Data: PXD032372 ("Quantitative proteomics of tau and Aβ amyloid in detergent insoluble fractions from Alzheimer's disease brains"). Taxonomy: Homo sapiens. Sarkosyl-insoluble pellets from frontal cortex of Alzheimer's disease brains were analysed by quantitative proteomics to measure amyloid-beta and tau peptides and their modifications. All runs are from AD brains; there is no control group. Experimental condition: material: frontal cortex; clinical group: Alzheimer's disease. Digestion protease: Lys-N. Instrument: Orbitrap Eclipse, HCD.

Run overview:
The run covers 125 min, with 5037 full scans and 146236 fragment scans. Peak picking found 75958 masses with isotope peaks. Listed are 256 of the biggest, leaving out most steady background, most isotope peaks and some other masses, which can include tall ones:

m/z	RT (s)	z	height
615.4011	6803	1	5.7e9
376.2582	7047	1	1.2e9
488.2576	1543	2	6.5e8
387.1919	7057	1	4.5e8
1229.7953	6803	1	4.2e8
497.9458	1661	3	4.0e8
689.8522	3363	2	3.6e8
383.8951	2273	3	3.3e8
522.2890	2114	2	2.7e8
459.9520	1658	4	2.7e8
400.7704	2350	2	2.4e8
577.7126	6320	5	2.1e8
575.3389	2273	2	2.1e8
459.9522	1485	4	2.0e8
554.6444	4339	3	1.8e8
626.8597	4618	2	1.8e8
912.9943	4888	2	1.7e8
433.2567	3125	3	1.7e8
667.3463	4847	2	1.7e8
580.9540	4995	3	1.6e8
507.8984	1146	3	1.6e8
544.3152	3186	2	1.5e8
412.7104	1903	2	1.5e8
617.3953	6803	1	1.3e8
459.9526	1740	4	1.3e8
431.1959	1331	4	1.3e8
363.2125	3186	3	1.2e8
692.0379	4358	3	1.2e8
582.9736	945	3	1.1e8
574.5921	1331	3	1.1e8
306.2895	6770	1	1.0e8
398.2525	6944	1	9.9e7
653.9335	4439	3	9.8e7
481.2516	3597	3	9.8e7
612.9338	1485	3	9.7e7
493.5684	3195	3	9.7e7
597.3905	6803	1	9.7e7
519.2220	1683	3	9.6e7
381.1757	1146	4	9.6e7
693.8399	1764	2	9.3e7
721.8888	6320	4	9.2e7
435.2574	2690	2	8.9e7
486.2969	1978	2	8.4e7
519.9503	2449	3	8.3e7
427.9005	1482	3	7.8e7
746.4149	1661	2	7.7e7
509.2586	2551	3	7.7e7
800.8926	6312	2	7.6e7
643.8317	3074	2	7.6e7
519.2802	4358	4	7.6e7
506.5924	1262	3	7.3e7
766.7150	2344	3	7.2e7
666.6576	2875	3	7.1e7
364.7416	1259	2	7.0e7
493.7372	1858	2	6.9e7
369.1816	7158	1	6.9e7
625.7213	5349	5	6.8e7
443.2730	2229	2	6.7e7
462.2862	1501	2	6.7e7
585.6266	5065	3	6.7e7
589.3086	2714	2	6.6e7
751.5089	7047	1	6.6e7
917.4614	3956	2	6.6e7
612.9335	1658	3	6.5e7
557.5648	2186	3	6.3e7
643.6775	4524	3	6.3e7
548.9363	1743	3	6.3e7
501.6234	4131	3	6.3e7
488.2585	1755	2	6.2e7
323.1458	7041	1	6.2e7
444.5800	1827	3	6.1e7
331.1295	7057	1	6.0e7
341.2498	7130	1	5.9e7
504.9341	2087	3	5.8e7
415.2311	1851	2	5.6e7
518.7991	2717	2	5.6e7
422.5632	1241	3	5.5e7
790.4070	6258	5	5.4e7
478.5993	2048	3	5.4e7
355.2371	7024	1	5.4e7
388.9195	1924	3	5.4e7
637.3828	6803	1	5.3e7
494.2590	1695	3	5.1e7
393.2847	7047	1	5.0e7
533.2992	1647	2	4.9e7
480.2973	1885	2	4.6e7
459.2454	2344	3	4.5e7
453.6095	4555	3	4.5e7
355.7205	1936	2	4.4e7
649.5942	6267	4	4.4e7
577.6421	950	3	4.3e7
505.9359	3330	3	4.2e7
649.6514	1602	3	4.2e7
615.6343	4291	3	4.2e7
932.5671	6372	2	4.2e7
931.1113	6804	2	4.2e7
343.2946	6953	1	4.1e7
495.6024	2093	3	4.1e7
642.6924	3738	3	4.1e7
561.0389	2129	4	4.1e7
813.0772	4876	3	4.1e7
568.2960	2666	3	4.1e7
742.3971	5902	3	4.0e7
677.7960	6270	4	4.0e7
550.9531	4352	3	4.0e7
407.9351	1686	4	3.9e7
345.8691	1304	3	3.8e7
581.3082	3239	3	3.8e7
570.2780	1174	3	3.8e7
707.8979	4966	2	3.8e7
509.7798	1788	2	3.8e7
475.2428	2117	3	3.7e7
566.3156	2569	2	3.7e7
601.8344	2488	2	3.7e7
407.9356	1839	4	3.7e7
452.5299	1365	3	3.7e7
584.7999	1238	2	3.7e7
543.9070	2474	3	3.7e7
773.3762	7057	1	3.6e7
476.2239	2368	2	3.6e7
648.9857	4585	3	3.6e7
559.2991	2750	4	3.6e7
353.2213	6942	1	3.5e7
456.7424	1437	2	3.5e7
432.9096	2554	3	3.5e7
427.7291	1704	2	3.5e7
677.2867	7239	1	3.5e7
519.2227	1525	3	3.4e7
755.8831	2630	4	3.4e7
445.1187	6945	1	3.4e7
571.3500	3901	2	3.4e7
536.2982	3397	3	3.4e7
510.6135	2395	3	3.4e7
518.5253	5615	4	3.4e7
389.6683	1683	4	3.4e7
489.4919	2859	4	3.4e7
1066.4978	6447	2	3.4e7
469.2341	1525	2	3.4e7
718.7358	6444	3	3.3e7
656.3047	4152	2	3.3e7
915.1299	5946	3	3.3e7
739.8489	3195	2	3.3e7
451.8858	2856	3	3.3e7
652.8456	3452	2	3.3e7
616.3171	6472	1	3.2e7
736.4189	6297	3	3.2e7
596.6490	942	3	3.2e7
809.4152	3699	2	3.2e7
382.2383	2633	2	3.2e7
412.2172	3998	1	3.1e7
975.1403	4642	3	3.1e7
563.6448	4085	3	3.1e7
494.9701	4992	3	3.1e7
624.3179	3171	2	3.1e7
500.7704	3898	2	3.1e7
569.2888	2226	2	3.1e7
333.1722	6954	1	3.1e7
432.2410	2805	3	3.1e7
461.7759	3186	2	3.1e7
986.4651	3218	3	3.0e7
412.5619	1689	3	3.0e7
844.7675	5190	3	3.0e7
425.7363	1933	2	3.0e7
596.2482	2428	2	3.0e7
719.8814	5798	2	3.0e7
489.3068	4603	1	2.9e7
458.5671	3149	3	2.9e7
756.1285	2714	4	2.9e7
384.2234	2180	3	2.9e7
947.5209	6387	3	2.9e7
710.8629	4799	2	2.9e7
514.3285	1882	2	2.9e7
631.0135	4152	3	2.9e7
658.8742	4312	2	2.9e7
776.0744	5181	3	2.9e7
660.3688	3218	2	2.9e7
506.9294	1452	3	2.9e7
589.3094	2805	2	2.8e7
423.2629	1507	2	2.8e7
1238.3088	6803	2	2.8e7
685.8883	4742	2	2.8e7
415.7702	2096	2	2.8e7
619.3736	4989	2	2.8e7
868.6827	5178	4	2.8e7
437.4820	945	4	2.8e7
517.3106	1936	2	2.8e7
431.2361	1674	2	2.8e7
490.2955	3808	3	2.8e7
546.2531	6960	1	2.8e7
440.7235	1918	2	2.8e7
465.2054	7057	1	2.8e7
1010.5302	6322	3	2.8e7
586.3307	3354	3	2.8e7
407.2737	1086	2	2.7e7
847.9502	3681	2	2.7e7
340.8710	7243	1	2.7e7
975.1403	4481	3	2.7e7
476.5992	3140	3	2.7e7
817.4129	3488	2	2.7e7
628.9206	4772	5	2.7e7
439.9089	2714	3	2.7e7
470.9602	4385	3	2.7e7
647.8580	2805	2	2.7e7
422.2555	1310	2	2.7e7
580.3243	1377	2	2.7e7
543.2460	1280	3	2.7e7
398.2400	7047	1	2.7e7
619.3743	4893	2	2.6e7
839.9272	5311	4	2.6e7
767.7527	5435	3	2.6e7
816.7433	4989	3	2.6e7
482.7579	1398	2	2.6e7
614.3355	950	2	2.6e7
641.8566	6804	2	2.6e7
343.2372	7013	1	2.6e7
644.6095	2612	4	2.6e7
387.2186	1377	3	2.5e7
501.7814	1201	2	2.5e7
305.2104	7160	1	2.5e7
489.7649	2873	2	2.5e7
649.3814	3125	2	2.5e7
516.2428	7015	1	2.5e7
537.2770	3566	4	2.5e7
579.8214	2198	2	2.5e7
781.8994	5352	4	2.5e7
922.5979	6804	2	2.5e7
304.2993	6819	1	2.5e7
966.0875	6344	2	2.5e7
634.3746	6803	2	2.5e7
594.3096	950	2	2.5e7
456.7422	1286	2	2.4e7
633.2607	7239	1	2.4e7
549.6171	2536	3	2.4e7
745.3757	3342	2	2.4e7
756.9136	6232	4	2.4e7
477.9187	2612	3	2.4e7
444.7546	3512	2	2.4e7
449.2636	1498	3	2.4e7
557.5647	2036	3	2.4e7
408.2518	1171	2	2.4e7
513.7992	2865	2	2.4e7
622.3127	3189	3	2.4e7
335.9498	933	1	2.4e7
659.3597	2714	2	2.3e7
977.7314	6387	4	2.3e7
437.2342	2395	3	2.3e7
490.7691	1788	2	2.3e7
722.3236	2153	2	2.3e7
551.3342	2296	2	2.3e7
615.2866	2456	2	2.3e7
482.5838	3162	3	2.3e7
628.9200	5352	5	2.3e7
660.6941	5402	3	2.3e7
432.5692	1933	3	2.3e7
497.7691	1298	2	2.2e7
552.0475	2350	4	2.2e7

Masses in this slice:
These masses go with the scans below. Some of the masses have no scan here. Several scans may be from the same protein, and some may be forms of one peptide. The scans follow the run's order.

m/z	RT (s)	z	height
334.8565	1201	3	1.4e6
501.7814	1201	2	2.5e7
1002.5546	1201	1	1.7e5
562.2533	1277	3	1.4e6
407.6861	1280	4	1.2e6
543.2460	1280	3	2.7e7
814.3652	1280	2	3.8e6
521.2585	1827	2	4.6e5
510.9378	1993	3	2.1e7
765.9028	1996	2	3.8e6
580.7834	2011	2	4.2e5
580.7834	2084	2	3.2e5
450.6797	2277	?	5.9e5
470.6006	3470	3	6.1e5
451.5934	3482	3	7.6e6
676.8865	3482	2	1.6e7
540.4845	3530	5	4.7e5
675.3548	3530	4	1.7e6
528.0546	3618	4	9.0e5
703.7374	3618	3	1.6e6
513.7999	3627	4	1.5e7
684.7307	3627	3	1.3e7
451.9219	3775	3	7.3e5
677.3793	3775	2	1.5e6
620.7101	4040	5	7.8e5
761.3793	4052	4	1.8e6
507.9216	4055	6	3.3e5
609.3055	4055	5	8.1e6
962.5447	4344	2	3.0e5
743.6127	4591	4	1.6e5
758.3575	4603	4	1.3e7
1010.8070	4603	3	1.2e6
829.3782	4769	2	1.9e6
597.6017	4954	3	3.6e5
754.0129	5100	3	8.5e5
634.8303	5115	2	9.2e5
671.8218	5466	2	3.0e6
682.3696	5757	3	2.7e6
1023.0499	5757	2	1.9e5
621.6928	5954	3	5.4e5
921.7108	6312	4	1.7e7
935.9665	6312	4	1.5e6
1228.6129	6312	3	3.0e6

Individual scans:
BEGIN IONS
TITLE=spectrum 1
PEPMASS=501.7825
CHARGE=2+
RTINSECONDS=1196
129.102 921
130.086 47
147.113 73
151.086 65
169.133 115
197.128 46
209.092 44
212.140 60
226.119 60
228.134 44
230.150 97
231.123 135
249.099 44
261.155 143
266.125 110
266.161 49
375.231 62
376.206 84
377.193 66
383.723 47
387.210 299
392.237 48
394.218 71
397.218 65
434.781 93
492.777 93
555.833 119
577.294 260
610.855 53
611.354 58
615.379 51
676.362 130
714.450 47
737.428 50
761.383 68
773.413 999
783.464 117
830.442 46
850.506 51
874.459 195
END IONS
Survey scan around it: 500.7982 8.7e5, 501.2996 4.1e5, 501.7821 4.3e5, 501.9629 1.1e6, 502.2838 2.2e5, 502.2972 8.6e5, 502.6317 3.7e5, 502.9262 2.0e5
Rank 1: KTPVSDRVT
Probability: 99%
Also possible: n/a
Peak annotations:
internal PV-CO 169.133
internal PV 197.128
b2-H2O 212.140
b2 230.150
y3 375.231
y7++ 387.210
precursor-H2O++ 492.777
y5 577.294
y6 676.362
y7 773.413
y8 874.459

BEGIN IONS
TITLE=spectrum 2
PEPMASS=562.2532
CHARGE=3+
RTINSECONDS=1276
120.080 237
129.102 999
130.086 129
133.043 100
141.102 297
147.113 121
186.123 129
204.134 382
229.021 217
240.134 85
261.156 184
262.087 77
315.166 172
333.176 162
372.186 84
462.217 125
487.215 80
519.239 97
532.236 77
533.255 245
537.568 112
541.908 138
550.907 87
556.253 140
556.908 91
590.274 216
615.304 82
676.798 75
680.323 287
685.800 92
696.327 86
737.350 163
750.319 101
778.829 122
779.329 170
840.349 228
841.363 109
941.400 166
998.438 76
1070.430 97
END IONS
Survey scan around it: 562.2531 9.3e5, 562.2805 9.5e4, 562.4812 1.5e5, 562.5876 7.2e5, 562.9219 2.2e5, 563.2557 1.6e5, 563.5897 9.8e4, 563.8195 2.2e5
Rank 1: (cam)-KADDKETC(cam)FAEEGK
Probability: 65%
Also possible: K(cam)ADDKETC(cam)FAEEGK - 5%
Peak annotations (first sequence):
b2-H2O++ 120.080
y1-H2O 129.102
y1-NH3 130.086
Imm-C(cam) 133.043
y1 147.113
b1 186.123
y2 204.134
b2-NH3 240.134
internal TC(cam) 262.087
y3-H2O 315.166
y3 333.176
b3 372.186
y4 462.217
b4 487.215
y5 533.255
precursor-H2O+++ 556.253
b5 615.304
b11++ 676.798
y6 680.323
y13++ 750.319
y7 840.349
y8 941.400
y9 1070.430

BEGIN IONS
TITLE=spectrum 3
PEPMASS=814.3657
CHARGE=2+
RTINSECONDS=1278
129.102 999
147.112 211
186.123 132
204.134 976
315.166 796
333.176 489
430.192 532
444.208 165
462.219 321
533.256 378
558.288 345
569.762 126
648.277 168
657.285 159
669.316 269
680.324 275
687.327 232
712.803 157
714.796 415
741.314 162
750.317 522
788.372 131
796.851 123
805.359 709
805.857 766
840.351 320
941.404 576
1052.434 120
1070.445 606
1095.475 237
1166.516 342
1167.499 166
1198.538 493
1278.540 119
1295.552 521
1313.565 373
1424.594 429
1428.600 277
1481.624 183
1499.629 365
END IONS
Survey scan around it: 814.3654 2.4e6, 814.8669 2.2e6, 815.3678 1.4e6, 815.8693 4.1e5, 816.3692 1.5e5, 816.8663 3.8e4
Rank 1: KADDKETC(cam)FAEEGK
Probability: 99%
Also possible: n/a
Peak annotations:
y1-H2O 129.102
y1 147.112
y2-H2O 186.123
y2 204.134
b3 315.166
y3 333.176
b4 430.192
y4-H2O 444.208
y4 462.219
y5 533.256
b5 558.288
b11++ 648.277
y11++ 657.285
b6-H2O 669.316
y6 680.324
b6 687.327
b12++ 712.803
y12++ 714.796
b13++ 741.314
y13++ 750.317
b7 788.372
precursor-H2O++ 805.359
precursor-NH3++ 805.857
y7 840.351
y8 941.404
y9-H2O 1052.434
y9 1070.445
b9 1095.475
b10 1166.516
y10 1198.538
b11-NH3 1278.540
b11 1295.552
y11 1313.565
b12 1424.594
y12 1428.600
b13 1481.624
y13 1499.629

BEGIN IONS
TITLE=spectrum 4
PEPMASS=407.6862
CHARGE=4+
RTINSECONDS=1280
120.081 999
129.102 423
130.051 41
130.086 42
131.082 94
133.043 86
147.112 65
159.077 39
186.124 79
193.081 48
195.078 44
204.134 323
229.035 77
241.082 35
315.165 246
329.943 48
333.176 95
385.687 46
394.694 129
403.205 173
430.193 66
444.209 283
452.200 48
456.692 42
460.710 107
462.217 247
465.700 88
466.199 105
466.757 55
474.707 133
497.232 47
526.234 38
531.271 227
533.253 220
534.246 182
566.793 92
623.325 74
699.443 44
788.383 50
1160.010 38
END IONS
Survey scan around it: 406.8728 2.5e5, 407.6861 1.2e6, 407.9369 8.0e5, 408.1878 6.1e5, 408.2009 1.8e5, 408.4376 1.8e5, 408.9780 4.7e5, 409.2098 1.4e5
The same neutral mass as scan 3, at another charge and at about the same time. The peaks in common include that scan's b3, b4, b7, y1, y2, y3, y4 and y5.
Rank 1: KADDKETC(cam)FAEEGK
Probability: 99%
Also possible: n/a
Peak annotations:
Imm-F 120.081
y1-H2O 129.102
y1-NH3 130.086
Imm-C(cam) 133.043
y1 147.112
y2-H2O 186.124
y2 204.134
b3 315.165
y3 333.176
b7-H2O++ 385.687
b7++ 394.694
b4 430.193
y4-H2O 444.209
y4 462.217
b8-H2O++ 465.700
b8-NH3++ 466.199
b8++ 474.707
y5 533.253
b7 788.383

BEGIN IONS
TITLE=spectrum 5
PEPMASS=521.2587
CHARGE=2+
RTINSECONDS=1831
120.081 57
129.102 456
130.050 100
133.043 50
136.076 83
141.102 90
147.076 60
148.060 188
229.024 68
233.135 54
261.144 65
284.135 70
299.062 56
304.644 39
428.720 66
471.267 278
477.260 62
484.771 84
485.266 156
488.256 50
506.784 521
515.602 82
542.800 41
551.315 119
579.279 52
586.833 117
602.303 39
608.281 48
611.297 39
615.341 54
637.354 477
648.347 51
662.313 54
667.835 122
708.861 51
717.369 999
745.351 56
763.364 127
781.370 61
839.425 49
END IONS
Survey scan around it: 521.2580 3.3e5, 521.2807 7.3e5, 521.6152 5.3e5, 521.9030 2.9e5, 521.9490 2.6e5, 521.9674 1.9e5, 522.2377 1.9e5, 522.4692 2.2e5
Rank 1: KTYE(cam)TTLE
Probability: 35%
Also possible: n/a
Peak annotations:
y1-H2O 130.050
Imm-Y 136.076
y1 148.060
y2 261.144
b4 579.279
b5-H2O 662.313
b6-H2O 763.364
b6 781.370

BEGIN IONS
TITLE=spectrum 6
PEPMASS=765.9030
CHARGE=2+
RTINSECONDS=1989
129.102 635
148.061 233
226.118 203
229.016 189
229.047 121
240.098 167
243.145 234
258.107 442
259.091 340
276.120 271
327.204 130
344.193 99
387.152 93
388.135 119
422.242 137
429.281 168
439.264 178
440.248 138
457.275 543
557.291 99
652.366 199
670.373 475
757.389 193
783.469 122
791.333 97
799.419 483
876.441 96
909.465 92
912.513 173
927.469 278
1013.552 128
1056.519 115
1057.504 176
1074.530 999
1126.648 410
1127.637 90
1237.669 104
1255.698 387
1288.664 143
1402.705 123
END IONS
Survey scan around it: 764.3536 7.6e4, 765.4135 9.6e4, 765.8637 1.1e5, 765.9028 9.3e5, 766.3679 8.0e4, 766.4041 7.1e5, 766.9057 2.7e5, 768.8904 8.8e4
Rank 1: KNTLPTKETIEQE
Probability: 99%
Also possible: n/a
Peak annotations:
y1 148.061
b2-NH3 226.118
b2 243.145
y2-H2O 258.107
y2-NH3 259.091
y2 276.120
internal PTK 327.204
b3 344.193
y3-H2O 387.152
y3-NH3 388.135
a4 429.281
b4-H2O 439.264
b4-NH3 440.248
b4 457.275
internal PTKET 557.291
internal PTKETI 670.373
precursor-NH3++ 757.389
b7 783.469
y7 876.441
b8 912.513
b9 1013.552
y9-H2O 1056.519
y9-NH3 1057.504
y9 1074.530
b10 1126.648
b11-H2O 1237.669
b11 1255.698
y11 1288.664
y12 1402.705

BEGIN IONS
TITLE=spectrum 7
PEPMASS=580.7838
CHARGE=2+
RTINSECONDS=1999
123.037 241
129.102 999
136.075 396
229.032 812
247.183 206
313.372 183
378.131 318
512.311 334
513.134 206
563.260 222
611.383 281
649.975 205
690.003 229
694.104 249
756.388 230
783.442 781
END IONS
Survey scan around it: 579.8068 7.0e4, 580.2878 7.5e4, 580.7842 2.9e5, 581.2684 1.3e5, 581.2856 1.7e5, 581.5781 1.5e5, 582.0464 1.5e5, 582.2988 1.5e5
Rank 1: KLQAAVDGPM(ox)D
Probability: 90%
Also possible: n/a
Peak annotations:
y3 378.131
b5 512.311
b6 611.383
b8 783.442

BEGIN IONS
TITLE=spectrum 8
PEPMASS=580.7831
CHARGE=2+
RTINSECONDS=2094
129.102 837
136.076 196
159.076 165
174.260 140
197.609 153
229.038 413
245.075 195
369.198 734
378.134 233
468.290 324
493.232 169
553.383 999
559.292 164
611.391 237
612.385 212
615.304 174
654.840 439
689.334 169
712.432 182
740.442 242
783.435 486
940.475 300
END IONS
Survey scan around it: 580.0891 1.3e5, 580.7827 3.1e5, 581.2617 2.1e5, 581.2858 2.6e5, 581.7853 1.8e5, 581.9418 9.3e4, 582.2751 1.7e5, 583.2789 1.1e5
Same precursor as scan 7, but 2 min later. The peaks in common include that scan's b6, b8 and y3.
Rank 1: KLQAAVDGPM(ox)D
Probability: 60%
Also possible: n/a
Peak annotations:
y3 378.134
b6 611.391
b8 783.435

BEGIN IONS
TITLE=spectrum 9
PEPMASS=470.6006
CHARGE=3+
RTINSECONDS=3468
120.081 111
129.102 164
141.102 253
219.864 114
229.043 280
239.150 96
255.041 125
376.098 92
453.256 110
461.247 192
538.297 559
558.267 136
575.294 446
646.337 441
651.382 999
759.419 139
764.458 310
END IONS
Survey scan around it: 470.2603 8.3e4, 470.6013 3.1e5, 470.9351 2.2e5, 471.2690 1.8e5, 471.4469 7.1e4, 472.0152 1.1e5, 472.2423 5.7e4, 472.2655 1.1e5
Rank 1: (cam)-KFQNALLVRYT
Probability: 55%
Also possible: n/a
Peak annotations:
Imm-F 120.081
b3 461.247
y4 538.297
b4-NH3 558.267
b4 575.294
b5 646.337
y5 651.382
b6 759.419
y6 764.458

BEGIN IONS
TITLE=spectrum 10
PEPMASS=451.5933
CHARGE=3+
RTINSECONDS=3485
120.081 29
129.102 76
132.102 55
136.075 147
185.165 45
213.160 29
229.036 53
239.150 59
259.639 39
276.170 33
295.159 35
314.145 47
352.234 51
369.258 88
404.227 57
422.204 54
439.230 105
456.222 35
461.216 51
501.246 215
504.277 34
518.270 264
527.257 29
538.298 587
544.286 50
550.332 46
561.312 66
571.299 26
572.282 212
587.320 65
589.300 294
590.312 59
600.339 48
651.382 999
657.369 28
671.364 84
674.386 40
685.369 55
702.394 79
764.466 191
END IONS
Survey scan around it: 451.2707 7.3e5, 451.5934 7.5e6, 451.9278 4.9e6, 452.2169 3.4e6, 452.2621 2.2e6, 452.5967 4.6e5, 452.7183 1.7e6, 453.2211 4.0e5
Rank 1: KFQNALLVRYT
Probability: 99%
Also possible: n/a
Peak annotations:
Imm-F 120.081
Imm-Y 136.075
internal LV-CO 185.165
internal LV 213.160
b4++ 259.639
b2 276.170
b5++ 295.159
internal QNA 314.145
internal LVR 369.258
b3 404.227
y3-NH3 422.204
y3 439.230
internal FQNA 461.216
b4-NH3 501.246
b4 518.270
y4 538.298
a5 561.312
b5-H2O 571.299
b5-NH3 572.282
b5 589.300
y5 651.382
b6-NH3 685.369
b6 702.394
y6 764.466

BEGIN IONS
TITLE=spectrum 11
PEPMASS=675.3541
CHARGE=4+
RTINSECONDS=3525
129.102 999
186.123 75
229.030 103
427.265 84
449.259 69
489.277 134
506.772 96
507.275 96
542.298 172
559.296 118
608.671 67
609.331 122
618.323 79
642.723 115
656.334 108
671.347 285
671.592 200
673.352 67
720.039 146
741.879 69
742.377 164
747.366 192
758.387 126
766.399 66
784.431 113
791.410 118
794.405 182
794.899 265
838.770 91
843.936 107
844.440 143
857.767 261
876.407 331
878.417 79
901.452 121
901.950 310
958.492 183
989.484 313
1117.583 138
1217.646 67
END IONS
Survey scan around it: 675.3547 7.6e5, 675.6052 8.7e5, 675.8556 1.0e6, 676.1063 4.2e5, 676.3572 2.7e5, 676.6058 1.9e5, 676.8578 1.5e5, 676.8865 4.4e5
Rank 1: KGAAVDGGKLDVGNAEVKLEEENRSL
Probability: 99%
Also possible: n/a
Peak annotations:
b2 186.123
b5 427.265
b10++ 449.259
y4 489.277
b11++ 506.772
b11++ isotope 507.275
b6 542.298
y9++ 559.296
y5 618.323
b8 656.334
y11++ 673.352
b16++ 741.879
y6 747.366
b9 784.431
b17++ 791.410
y14++ 794.405
y15++ 843.936
y15++ isotope 844.440
y7 876.407
y16++ 901.452
y8 989.484
y9 1117.583

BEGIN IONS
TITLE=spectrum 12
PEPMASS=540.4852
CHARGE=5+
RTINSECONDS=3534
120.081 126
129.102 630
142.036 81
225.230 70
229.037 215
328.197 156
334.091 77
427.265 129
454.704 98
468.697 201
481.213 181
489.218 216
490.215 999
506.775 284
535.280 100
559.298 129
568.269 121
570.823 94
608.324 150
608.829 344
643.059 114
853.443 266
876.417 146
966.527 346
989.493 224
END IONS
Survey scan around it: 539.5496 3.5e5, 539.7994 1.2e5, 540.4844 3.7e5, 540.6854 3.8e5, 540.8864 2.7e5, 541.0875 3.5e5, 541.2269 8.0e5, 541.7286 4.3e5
The same neutral mass as scan 11, in a different charge state and at about the same time. Recurring here: that scan's b5, b11++, y7, y8 and y9++.
Rank 1: KGAAVDGGKLDVGNAEVKLEEENRSL
Probability: 90%
Also possible: n/a
Peak annotations:
b4 328.197
b5 427.265
b11++ 506.775
y9++ 559.298
y10++ 608.829
y7 876.417
y8 989.493

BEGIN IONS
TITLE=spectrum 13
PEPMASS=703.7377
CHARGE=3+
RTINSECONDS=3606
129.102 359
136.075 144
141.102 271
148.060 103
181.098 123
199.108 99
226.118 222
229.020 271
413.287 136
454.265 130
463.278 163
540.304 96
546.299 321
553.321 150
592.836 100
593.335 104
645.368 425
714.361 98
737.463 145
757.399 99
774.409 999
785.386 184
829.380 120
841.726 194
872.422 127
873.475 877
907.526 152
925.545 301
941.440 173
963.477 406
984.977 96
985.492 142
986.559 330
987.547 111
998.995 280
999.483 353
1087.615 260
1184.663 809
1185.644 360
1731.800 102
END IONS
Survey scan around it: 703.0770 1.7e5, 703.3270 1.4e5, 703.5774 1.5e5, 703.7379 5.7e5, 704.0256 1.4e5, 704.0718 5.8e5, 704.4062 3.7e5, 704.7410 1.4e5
Rank 1: KK(cam)VPQVSTPTLVEVSRNLG
Probability: 65%
Also possible: (cam)-KKVPQVSTPTLVEVSRNLG - 5%
Peak annotations (first sequence):
internal TP-H2O 181.098
internal TP 199.108
internal PQ 226.118
b3 413.287
b8++ 463.278
internal PTLVE 540.304
y5 546.299
b10-H2O++ 553.321
y11++ 592.836
y11++ isotope 593.335
y6 645.368
b6 737.463
y7 774.409
y8 873.475
b8-H2O 907.526
b8 925.545
y9 986.559
y10 1087.615
y11 1184.663

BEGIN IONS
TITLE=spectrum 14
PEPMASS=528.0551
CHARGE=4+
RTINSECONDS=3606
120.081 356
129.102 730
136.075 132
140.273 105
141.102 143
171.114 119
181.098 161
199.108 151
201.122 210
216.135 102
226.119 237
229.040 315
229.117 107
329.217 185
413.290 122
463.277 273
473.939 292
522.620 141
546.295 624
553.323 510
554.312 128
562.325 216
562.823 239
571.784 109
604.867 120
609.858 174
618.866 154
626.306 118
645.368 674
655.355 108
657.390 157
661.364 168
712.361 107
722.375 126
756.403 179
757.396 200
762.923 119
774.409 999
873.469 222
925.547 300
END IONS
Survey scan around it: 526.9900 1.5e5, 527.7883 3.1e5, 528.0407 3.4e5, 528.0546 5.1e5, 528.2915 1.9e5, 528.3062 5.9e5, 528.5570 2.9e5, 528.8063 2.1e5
Rank 1: KK(cam)VPQVSTPTLVEVSRNLG
Probability: 35%
Also possible: n/a
Peak annotations:
y2-H2O 171.114
internal TP-H2O 181.098
internal TP 199.108
internal VE-CO 201.122
internal PQ 226.119
internal VE 229.117
b3 413.290
b8++ 463.277
y5 546.295
b10-H2O++ 553.323
b10++ 562.325
b10++ isotope 562.823
b11-H2O++ 609.858
b11++ 618.866
y6 645.368
y7-H2O 756.403
y7 774.409
y8 873.469
b8 925.547

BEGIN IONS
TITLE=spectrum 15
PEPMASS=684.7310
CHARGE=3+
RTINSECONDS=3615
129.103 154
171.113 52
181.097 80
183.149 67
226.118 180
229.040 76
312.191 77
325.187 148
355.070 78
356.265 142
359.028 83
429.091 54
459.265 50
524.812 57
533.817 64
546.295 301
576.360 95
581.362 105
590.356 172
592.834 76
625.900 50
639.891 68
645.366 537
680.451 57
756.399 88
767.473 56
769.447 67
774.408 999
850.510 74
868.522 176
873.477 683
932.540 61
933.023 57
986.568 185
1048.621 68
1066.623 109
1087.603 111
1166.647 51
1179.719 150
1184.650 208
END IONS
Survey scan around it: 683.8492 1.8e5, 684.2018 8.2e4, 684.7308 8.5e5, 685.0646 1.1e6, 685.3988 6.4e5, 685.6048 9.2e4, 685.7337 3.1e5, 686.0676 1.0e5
Rank 1: KKVPQVSTPTLVEVSRNLG
Probability: 99%
Also possible: n/a
Peak annotations:
b2++ 129.103
y2-H2O 171.113
internal PQ 226.118
internal PTL 312.191
internal VPQ 325.187
b3 356.265
y4 459.265
b10-H2O++ 524.812
b10++ 533.817
y5 546.295
b11++ 590.356
y11++ 592.834
b12++ 639.891
y6 645.366
b6 680.451
y7-H2O 756.399
b7 767.473
y7 774.408
b8-H2O 850.510
b8 868.522
y8 873.477
b17++ 932.540
y9 986.568
b10-H2O 1048.621
b10 1066.623
y10 1087.603
y11-H2O 1166.647
b11 1179.719
y11 1184.650

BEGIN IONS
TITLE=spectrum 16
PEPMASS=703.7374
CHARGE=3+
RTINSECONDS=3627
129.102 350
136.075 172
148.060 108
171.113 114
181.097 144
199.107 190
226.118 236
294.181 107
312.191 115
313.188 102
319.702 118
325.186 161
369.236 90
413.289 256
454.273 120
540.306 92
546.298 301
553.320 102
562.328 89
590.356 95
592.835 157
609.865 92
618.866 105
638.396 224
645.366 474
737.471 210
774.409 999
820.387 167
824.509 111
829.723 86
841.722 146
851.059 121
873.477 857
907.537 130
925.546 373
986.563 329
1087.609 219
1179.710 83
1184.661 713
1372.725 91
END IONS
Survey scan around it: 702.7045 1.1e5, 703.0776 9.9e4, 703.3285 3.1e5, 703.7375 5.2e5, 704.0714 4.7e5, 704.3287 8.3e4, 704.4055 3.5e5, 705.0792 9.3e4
Relative to scan 15, this peptide measures about 57.02 Da heavier. The peaks in common include that scan's y5, y6, y7, y8, y9, y10, y11 and y11++. Moved by the same mass, divided by the ion's charge: scan 15's b3 to 413.289, b6 to 737.471, b8 to 925.546, b10++ to 562.328, b11++ to 618.866.
Rank 1: KK(cam)VPQVSTPTLVEVSRNLG
Probability: 50%
Also possible: (cam)-KKVPQVSTPTLVEVSRNLG - 15%
Peak annotations (first sequence):
y2-H2O 171.113
internal TP-H2O 181.097
internal TP 199.107
internal PQ 226.118
internal PTL-H2O 294.181
internal PTL 312.191
b5++ 319.702
internal VPQ 325.186
b6++ 369.236
b3 413.289
b8-H2O++ 454.273
y5 546.298
b10-H2O++ 553.320
b10++ 562.328
y11++ 592.835
b11-H2O++ 609.865
b11++ 618.866
b5 638.396
y6 645.366
b6 737.471
y7 774.409
y8 873.477
b8-H2O 907.537
b8 925.546
y9 986.563
y10 1087.609
y11 1184.661

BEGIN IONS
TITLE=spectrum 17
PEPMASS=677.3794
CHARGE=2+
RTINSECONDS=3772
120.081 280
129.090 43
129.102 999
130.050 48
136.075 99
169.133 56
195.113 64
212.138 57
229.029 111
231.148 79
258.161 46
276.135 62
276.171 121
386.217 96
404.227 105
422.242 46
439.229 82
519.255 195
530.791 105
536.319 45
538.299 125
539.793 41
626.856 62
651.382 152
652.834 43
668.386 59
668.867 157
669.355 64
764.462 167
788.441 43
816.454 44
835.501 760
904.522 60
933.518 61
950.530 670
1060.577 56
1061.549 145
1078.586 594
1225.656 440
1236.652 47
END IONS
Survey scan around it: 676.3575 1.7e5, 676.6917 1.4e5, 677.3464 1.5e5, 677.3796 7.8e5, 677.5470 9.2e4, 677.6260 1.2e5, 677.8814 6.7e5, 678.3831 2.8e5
Relative to scan 10, the neutral mass is about 0.99 Da heavier. The peaks in common include that scan's b2, b3, y3, y4, y5 and y6. Moved by the same mass: scan 10's b4 to 519.255.
Rank 1: KFQN(deam)ALLVRYT
Probability: 99%
Also possible: n/a
Peak annotations:
Imm-F 120.081
Imm-Y 136.075
b2-H2O 258.161
internal FQ 276.135
b2 276.171
b3-H2O 386.217
b3 404.227
y3 439.229
b4 519.255
y9-H2O++ 530.791
b9++ 536.319
y4 538.299
y9++ 539.793
y5 651.382
precursor-NH3++ 668.867
y6 764.462
b7 816.454
y7 835.501
y8 950.530
y9-H2O 1060.577
y9-NH3 1061.549
y9 1078.586
y10 1225.656

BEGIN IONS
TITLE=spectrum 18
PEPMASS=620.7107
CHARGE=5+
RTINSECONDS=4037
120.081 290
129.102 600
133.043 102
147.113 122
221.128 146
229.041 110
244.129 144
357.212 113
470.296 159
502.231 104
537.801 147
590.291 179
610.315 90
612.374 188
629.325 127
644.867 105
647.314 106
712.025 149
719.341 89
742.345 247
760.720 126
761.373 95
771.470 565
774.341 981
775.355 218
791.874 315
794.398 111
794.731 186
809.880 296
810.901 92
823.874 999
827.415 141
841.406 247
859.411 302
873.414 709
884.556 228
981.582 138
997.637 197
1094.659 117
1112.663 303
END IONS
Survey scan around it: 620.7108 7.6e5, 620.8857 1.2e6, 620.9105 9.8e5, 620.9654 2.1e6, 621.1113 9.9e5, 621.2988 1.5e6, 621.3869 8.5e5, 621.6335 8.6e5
Rank 1: not identified

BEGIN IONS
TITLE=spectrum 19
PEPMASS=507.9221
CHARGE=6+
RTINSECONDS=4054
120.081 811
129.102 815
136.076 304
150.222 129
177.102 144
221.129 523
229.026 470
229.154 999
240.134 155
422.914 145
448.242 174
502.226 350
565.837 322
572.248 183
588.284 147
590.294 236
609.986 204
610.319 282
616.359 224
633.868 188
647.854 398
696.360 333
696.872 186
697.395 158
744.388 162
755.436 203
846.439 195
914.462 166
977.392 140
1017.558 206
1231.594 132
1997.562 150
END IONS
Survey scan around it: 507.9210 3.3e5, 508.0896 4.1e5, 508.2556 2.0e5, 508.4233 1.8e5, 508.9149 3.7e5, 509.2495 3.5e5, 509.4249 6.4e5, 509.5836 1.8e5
Rank 1: KEFNAETFTFHADIC(cam)TLSEKERQIK
Probability: 90%
Also possible: n/a
Peak annotations:
Imm-F 120.081
y1-H2O 129.102
b2-H2O 240.134
b4-NH3 502.226
y9++ 565.837
b5 590.294
y15+++ 609.986
y15+++ isotope 610.319
y10++ 616.359
y11++ 696.360
y12-NH3++ 744.388
y15++ 914.462
y8 1017.558

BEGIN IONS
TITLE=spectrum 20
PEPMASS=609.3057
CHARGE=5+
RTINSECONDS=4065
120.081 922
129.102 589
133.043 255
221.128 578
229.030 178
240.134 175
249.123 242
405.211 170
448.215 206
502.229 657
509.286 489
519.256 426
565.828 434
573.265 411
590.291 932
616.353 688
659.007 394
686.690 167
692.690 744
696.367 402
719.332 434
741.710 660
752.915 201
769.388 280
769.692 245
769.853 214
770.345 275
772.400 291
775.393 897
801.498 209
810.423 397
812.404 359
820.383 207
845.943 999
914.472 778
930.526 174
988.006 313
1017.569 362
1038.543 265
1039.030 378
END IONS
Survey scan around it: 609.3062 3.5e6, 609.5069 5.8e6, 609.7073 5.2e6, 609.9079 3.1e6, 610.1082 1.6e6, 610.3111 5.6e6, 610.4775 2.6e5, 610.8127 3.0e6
The same neutral mass as scan 19, in a different charge state and at about the same time. Recurring here: that scan's b5, y8, y9++, y10++, y11++ and y15++.
Rank 1: KEFNAETFTFHADIC(cam)TLSEKERQIK
Probability: 99%
Also possible: n/a
Peak annotations:
Imm-F 120.081
y1-H2O 129.102
Imm-C(cam) 133.043
internal TF-CO 221.128
b2-H2O 240.134
internal TF 249.123
b3 405.211
b4-NH3 502.229
y8++ 509.286
b4 519.256
y9++ 565.828
b5-NH3 573.265
b5 590.291
y10++ 616.353
y16+++ 659.007
y17+++ 692.690
y11++ 696.367
b6 719.332
y18+++ 741.710
y12++ 752.915
b13++ 769.853
y19+++ 775.393
y6 801.498
y13++ 810.423
b7 820.383
y14++ 845.943
y15++ 914.472
y7 930.526
y16++ 988.006
y8 1017.569
y17++ 1038.543

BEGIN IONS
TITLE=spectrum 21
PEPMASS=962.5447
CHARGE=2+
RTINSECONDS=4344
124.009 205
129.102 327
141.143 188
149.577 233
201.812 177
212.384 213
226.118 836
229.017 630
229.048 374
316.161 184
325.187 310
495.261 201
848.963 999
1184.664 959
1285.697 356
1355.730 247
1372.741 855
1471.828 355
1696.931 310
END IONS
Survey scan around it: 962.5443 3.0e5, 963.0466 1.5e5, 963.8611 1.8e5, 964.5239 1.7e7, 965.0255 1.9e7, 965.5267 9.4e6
Rank 1: KVPQVSTPTLVEVSRNLG
Probability: 90%
Also possible: n/a
Peak annotations:
internal PQ 226.118
internal VPQ 325.187
y16++ 848.963
y11 1184.664
y12 1285.697
y13-NH3 1355.730
y13 1372.741
y14 1471.828
y16 1696.931

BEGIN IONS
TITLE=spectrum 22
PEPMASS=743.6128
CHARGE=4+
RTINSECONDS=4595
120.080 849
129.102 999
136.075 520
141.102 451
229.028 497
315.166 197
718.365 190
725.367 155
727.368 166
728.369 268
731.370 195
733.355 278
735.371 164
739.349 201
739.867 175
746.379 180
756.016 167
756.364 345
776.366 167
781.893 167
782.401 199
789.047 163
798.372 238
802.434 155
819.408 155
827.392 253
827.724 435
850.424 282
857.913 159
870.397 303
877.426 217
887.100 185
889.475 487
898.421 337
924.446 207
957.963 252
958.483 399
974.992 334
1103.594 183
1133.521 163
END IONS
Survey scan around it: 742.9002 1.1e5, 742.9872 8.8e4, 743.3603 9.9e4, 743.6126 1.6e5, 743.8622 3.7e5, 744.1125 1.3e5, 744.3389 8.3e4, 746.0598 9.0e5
Rank 1: KE(cam)FNAETFTFHADIC(cam)TLSEKERQI
Probability: 30%
Also possible: n/a
Peak annotations:
Imm-F 120.080
b2 315.166
precursor-NH3++++ 739.349
y12++ 746.379
b6 776.366
y13++ 781.893
y13++ isotope 782.401
b13++ 798.372
y6 802.434
y14++ 850.424
y7 889.475
y9 1103.594

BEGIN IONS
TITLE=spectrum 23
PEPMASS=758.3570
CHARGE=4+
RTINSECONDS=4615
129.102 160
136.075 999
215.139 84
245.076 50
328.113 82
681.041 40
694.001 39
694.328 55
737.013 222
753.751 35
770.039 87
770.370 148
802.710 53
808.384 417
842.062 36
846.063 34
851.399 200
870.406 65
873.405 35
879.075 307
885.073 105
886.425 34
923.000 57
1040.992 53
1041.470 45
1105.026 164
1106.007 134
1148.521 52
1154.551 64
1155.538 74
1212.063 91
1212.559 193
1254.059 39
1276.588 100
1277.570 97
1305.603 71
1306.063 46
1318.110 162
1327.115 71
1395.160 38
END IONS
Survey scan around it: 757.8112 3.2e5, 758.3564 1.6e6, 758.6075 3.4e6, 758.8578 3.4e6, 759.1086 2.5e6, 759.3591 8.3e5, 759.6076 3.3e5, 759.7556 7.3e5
Rank 1: KC(cam)C(cam)TESLVNRRPC(cam)FSALEVDETYVP
Probability: 90%
Also possible: n/a
Peak annotations:
Imm-Y 136.075
y2 215.139
internal DE 245.076
b17+++ 694.001
b11-NH3++ 694.328
b18+++ 737.013
b19+++ 770.039
b19+++ isotope 770.370
b20+++ 808.384
b21+++ 851.399
b22+++ 885.073
b18++ 1105.026
b19++ 1154.551
b20++ 1212.063
b20++ isotope 1212.559
b21++ 1276.588
b22-H2O++ 1318.110
b22++ 1327.115

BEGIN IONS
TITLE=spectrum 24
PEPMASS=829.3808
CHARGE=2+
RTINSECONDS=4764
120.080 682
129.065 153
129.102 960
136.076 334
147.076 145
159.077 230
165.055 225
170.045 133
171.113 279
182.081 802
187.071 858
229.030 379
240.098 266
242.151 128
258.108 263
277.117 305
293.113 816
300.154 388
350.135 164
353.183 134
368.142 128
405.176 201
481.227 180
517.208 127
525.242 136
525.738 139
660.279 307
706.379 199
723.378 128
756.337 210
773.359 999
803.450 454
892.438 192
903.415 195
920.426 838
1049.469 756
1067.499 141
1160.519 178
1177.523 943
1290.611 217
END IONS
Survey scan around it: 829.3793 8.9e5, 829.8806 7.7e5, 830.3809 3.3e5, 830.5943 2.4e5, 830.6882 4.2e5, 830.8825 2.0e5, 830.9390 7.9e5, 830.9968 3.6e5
Rank 1: KQNC(cam)ELFEQLGEY
Probability: 99%
Also possible: n/a
Peak annotations:
Imm-F 120.080
Imm-Y 136.076
internal GE-CO 159.077
internal LG 171.113
y1 182.081
internal GE 187.071
internal EQ-H2O 240.098
internal QL 242.151
internal EQ 258.108
internal FE 277.117
y2-H2O 293.113
internal LGE 300.154
y3-H2O 350.135
y3 368.142
internal FEQ 405.176
y4 481.227
internal NC(cam)EL 517.208
b8++ 525.242
b5 660.279
b6-NH3 756.337
b6 773.359
a7 892.438
b7 920.426
b8 1049.469
b9 1177.523
b10 1290.611

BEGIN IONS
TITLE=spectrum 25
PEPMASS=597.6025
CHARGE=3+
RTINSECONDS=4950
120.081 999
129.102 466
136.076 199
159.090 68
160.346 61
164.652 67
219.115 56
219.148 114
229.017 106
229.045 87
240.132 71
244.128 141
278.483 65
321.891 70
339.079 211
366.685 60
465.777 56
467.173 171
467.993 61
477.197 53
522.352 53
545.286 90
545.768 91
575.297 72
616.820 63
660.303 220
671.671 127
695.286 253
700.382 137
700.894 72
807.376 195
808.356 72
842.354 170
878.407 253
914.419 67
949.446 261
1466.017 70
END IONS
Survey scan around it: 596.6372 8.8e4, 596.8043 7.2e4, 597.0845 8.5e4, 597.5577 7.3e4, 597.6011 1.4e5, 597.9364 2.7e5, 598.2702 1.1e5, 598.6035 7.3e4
Rank 1: KAVMDDFAAFVEKC(cam)C(cam)
Probability: 99%
Also possible: n/a
Peak annotations:
Imm-F 120.081
internal FA 219.115
y2 339.079
y3 467.173
b6 660.303
y5 695.286
b7 807.376
y6 842.354
b8 878.407
b9 949.446

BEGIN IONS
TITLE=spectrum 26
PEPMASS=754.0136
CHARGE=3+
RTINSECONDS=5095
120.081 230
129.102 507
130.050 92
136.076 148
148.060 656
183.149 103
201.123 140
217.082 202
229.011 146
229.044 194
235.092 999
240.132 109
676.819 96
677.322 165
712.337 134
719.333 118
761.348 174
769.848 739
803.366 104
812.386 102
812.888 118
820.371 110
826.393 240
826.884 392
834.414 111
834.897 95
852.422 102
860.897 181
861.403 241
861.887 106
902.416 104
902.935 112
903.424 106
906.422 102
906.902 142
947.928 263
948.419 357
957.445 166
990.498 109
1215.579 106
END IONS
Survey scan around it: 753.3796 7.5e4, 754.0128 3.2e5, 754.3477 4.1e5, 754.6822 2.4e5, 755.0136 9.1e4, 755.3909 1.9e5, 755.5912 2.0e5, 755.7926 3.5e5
Compared with scan 20, this peptide measures about 782.47 Da lighter. Recurring here: scan 20's b6, b7 and b13++. Moved by the same mass: scan 20's y8 to 235.092 (y2 here).
Rank 1: KEFNAETFTFHADIC(cam)TLSE
Probability: 99%
Also possible: n/a
Peak annotations:
Imm-F 120.081
y1-H2O 130.050
y1 148.060
internal LS 201.123
y2-H2O 217.082
y2 235.092
b2-H2O 240.132
b11++ 676.819
b12++ 712.337
b6 719.333
b13-NH3++ 761.348
b13++ 769.848
b7-NH3 803.366
b7 820.371
b14++ 826.393
b15++ 906.422
b16-H2O++ 947.928
b16-NH3++ 948.419
b10 1215.579

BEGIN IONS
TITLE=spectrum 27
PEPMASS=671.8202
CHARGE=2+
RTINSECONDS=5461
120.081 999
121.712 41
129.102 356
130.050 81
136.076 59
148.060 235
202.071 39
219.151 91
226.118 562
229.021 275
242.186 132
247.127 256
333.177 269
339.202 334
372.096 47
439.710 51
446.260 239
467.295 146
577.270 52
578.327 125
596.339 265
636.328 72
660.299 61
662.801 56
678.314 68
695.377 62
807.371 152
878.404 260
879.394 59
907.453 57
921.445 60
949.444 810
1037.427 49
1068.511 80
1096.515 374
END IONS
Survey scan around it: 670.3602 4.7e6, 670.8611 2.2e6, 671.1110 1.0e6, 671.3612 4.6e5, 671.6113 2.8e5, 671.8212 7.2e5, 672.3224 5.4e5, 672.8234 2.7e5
Relative to scan 25, the neutral mass is about 448.16 Da lighter. Shared peaks include that scan's b6, b7, b8 and b9. Moved by the same mass: that scan's y5 to 247.127 (y2 here).
Rank 1: KAVMDDFAAFVE
Probability: 99%
Also possible: n/a
Peak annotations:
Imm-F 120.081
y1-H2O 130.050
y1 148.060
y2 247.127
b8++ 439.710
b6 660.299
b7 807.371
b8 878.404
a9 921.445
b9 949.444
a10 1068.511
b10 1096.515

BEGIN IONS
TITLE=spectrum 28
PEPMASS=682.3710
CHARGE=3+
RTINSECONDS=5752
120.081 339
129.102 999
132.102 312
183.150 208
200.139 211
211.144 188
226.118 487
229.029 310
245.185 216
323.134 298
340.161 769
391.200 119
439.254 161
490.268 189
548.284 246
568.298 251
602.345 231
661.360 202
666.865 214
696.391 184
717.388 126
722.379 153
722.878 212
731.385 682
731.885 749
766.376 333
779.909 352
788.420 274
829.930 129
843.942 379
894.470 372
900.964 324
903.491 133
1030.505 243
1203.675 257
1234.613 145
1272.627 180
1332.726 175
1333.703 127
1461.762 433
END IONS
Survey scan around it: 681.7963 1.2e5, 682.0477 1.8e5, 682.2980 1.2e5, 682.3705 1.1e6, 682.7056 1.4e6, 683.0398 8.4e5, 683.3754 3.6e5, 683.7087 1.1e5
Rank 1: KVFDEFKPLVEEPQNLI
Probability: 99%
Also possible: n/a
Peak annotations:
Imm-F 120.081
y1 132.102
b2-NH3 211.144
internal PQ 226.118
y2 245.185
internal PQN 340.161
internal PLVE 439.254
b4 490.268
internal PLVEE 568.298
b10++ 602.345
b11++ 666.865
b12-H2O++ 722.379
b12-NH3++ 722.878
b12++ 731.385
b12++ isotope 731.885
b6 766.376
b13++ 779.909
b14++ 843.942
b7 894.470
b15++ 900.964
b10 1203.675
b11 1332.726
b12 1461.762
Likely co-fragmented peptide: KGLGTDEDTLIEILASRTN, charge 3, m/z 682.69; its peaks: y6 661.360, y8 903.491, b10 1030.505, b12 1272.627

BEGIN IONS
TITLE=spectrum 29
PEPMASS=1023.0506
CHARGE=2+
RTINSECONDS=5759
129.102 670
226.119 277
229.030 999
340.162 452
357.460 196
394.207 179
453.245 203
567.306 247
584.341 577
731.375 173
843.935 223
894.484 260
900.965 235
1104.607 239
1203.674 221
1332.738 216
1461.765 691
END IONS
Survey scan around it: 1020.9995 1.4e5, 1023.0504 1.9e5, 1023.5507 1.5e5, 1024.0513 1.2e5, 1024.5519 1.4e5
Same neutral mass as scan 28, at another charge and at about the same time. Recurring here: that scan's b7, b10, b11, b12, b12++, b14++ and b15++.
Rank 1: KVFDEFKPLVEEPQNLI
Probability: 90%
Also possible: n/a
Peak annotations:
internal PQ 226.119
internal PQN 340.162
internal PQNL 453.245
y5-NH3 567.306
y5 584.341
b12++ 731.375
b14++ 843.935
b7 894.484
b15++ 900.965
b9 1104.607
b10 1203.674
b11 1332.738
b12 1461.765

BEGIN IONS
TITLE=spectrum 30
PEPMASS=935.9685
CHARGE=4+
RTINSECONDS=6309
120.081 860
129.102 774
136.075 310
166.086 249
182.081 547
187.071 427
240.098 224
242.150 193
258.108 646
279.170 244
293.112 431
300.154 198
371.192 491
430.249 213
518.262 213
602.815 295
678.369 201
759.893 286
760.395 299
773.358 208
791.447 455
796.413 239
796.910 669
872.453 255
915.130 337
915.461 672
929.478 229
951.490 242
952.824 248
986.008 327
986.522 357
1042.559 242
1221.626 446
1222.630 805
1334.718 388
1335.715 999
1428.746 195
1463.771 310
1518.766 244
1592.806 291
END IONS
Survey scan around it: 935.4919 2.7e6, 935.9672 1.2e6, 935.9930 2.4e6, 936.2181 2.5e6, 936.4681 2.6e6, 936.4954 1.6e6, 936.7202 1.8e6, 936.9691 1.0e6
Rank 1: KVFD(cam)EFKPLVEEPQNLIKQNC(cam)ELFEQLGEY
Probability: 10%
Also possible: KVFDEFK(cam)PLVEEPQNLIKQNC(cam)ELFEQLGEY - 10%; KVFDE(cam)FKPLVEEPQNLIKQNC(cam)ELFEQLGEY - 10%
Peak annotations (first sequence):
Imm-F 120.081
Imm-Y 136.075
y1 182.081
y2-H2O 293.112
internal LGE 300.154
internal EQL 371.192
internal LFEQ 518.262
b12++ 759.893
b12++ isotope 760.395
b14++ 872.453
b22+++ 915.130
b22+++ isotope 915.461
b15++ 929.478
b7 951.490
b23+++ 952.824
b16++ 986.008
b17++ 1042.559
b23++ 1428.746
b12 1518.766

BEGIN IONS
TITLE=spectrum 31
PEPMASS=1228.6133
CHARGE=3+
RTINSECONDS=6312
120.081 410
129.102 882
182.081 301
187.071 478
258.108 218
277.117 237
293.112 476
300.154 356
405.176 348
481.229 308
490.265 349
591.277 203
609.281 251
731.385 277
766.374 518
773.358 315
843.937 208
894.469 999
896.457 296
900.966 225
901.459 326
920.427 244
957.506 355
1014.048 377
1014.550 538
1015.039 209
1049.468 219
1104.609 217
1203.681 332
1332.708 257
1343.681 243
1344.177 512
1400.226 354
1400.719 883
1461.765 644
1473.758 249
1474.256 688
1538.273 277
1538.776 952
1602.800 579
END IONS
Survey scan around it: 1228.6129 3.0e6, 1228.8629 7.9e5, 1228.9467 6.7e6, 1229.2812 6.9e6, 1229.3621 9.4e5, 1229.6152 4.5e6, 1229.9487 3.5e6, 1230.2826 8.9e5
Compared with scan 28, the neutral mass is about 1638.73 Da heavier. The peaks in common include scan 28's b6, b7, b10, b11, b12, b12++, b14++ and b15++.
Rank 1: KVFDEFKPLVEEPQNLIKQNC(cam)ELFEQLGEY
Probability: 99%
Also possible: n/a
Peak annotations:
Imm-F 120.081
y1 182.081
internal GE 187.071
internal EQ 258.108
internal EF 277.117
y2-H2O 293.112
internal LGE 300.154
internal FEQ 405.176
y4 481.229
b4 490.265
y5-H2O 591.277
y5 609.281
b12++ 731.385
b6 766.374
b14++ 843.937
b7 894.469
b15++ 900.966
b16++ 957.506
b17++ 1014.048
b17++ isotope 1014.550
b9 1104.609
b10 1203.681
b11 1332.708
b22++ 1343.681
b22++ isotope 1344.177
b23++ 1400.226
b23++ isotope 1400.719
b12 1461.765
b24++ 1473.758
b24++ isotope 1474.256
b25++ 1538.273
b25++ isotope 1538.776

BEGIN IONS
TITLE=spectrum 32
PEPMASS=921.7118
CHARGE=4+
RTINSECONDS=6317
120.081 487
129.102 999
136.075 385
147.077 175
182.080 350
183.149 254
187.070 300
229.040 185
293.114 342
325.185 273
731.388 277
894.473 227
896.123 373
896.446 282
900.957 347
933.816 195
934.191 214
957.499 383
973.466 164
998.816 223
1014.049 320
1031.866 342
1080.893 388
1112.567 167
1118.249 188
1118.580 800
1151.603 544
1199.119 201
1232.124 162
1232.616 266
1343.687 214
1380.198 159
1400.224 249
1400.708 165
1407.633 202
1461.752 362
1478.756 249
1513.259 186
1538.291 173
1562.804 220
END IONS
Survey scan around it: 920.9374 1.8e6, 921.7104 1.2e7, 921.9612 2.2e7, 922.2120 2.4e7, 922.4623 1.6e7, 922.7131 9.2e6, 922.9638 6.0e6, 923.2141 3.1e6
Same neutral mass as scan 31, in a different charge state and at about the same time. Recurring here: that scan's b12++, b15++, b16++, b17++, b22++, b23++, b25++ and y1.
Rank 1: KVFDEFKPLVEEPQNLIKQNC(cam)ELFEQLGEY
Probability: 90%
Also possible: n/a
Peak annotations:
Imm-F 120.081
Imm-Y 136.075
y1 182.080
y2-H2O 293.114
b12++ 731.388
b7 894.473
b22+++ 896.123
b15++ 900.957
b23+++ 933.816
b16++ 957.499
b17++ 1014.049
b22++ 1343.687
b23++ 1400.224
b12 1461.752
b25++ 1538.291

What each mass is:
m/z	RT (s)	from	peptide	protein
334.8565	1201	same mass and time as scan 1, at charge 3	KTPVSDRVT	ALB
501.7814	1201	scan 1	KTPVSDRVT	ALB
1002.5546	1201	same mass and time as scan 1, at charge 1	KTPVSDRVT	ALB
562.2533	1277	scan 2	(cam)-KADDKETC(cam)FAEEGK (uncertain)	ALB, if the peptide is right
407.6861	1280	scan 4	KADDKETC(cam)FAEEGK	ALB
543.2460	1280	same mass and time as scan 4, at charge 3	KADDKETC(cam)FAEEGK	ALB
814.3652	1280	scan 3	KADDKETC(cam)FAEEGK	ALB
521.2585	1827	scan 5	KTYE(cam)TTLE (only a guess)	ALB, if the peptide is right
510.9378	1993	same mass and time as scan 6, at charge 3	KNTLPTKETIEQE	TMSB10
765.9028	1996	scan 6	KNTLPTKETIEQE	TMSB10
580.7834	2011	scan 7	KLQAAVDGPM(ox)D	BCAP31
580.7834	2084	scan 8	KLQAAVDGPM(ox)D (uncertain)	BCAP31, if the peptide is right
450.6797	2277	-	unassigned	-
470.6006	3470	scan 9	(cam)-KFQNALLVRYT (uncertain)	ALB, if the peptide is right
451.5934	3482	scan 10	KFQNALLVRYT	ALB
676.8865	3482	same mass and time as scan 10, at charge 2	KFQNALLVRYT	ALB
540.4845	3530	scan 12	KGAAVDGGKLDVGNAEVKLEEENRSL	BCAP31
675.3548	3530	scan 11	KGAAVDGGKLDVGNAEVKLEEENRSL	BCAP31
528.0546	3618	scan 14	KK(cam)VPQVSTPTLVEVSRNLG (only a guess)	ALB, if the peptide is right
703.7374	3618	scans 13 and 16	KK(cam)VPQVSTPTLVEVSRNLG (uncertain)	ALB, if the peptide is right
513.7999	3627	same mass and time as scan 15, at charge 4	KKVPQVSTPTLVEVSRNLG	ALB
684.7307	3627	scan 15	KKVPQVSTPTLVEVSRNLG	ALB
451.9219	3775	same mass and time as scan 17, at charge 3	KFQN(deam)ALLVRYT	ALB
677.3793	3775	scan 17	KFQN(deam)ALLVRYT	ALB
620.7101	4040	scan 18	unassigned	-
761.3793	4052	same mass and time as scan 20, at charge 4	KEFNAETFTFHADIC(cam)TLSEKERQIK	ALB
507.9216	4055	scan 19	KEFNAETFTFHADIC(cam)TLSEKERQIK	ALB
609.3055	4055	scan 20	KEFNAETFTFHADIC(cam)TLSEKERQIK	ALB
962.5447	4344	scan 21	KVPQVSTPTLVEVSRNLG	ALB
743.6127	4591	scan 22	KE(cam)FNAETFTFHADIC(cam)TLSEKERQI (only a guess)	ALB, if the peptide is right
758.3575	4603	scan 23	KC(cam)C(cam)TESLVNRRPC(cam)FSALEVDETYVP	ALB
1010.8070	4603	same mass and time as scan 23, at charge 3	KC(cam)C(cam)TESLVNRRPC(cam)FSALEVDETYVP	ALB
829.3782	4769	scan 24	KQNC(cam)ELFEQLGEY	ALB
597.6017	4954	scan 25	KAVMDDFAAFVEKC(cam)C(cam)	ALB
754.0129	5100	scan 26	KEFNAETFTFHADIC(cam)TLSE	ALB
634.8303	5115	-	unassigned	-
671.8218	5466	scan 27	KAVMDDFAAFVE	ALB
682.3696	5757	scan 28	KVFDEFKPLVEEPQNLI	ALB
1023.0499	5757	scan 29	KVFDEFKPLVEEPQNLI	ALB
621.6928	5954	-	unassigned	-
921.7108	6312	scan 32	KVFDEFKPLVEEPQNLIKQNC(cam)ELFEQLGEY	ALB
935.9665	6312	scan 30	KVFD(cam)EFKPLVEEPQNLIKQNC(cam)ELFEQLGEY (only a guess)	ALB, if the peptide is right
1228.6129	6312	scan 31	KVFDEFKPLVEEPQNLIKQNC(cam)ELFEQLGEY	ALB

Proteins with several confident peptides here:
- Scans 1, 3, 4, 10, 15, 17, 19, 20, 21, 23, 24, 25, 26, 27, 28, 29, 31 and 32: 13 peptides of Albumin (ALB, P02768). These scans cover residues 396-455, 490-548 and 569-597 of its 609 residues. Scans 2, 5, 9, 13, 14, 16, 22 and 30 may belong here too.
- Scans 7, 11 and 12: 2 peptides of B-cell receptor-associated protein 31 (BCAP31, P51572). These scans cover residues 159-184 and 232-242 of its 246 residues. Scan 8 may belong here too.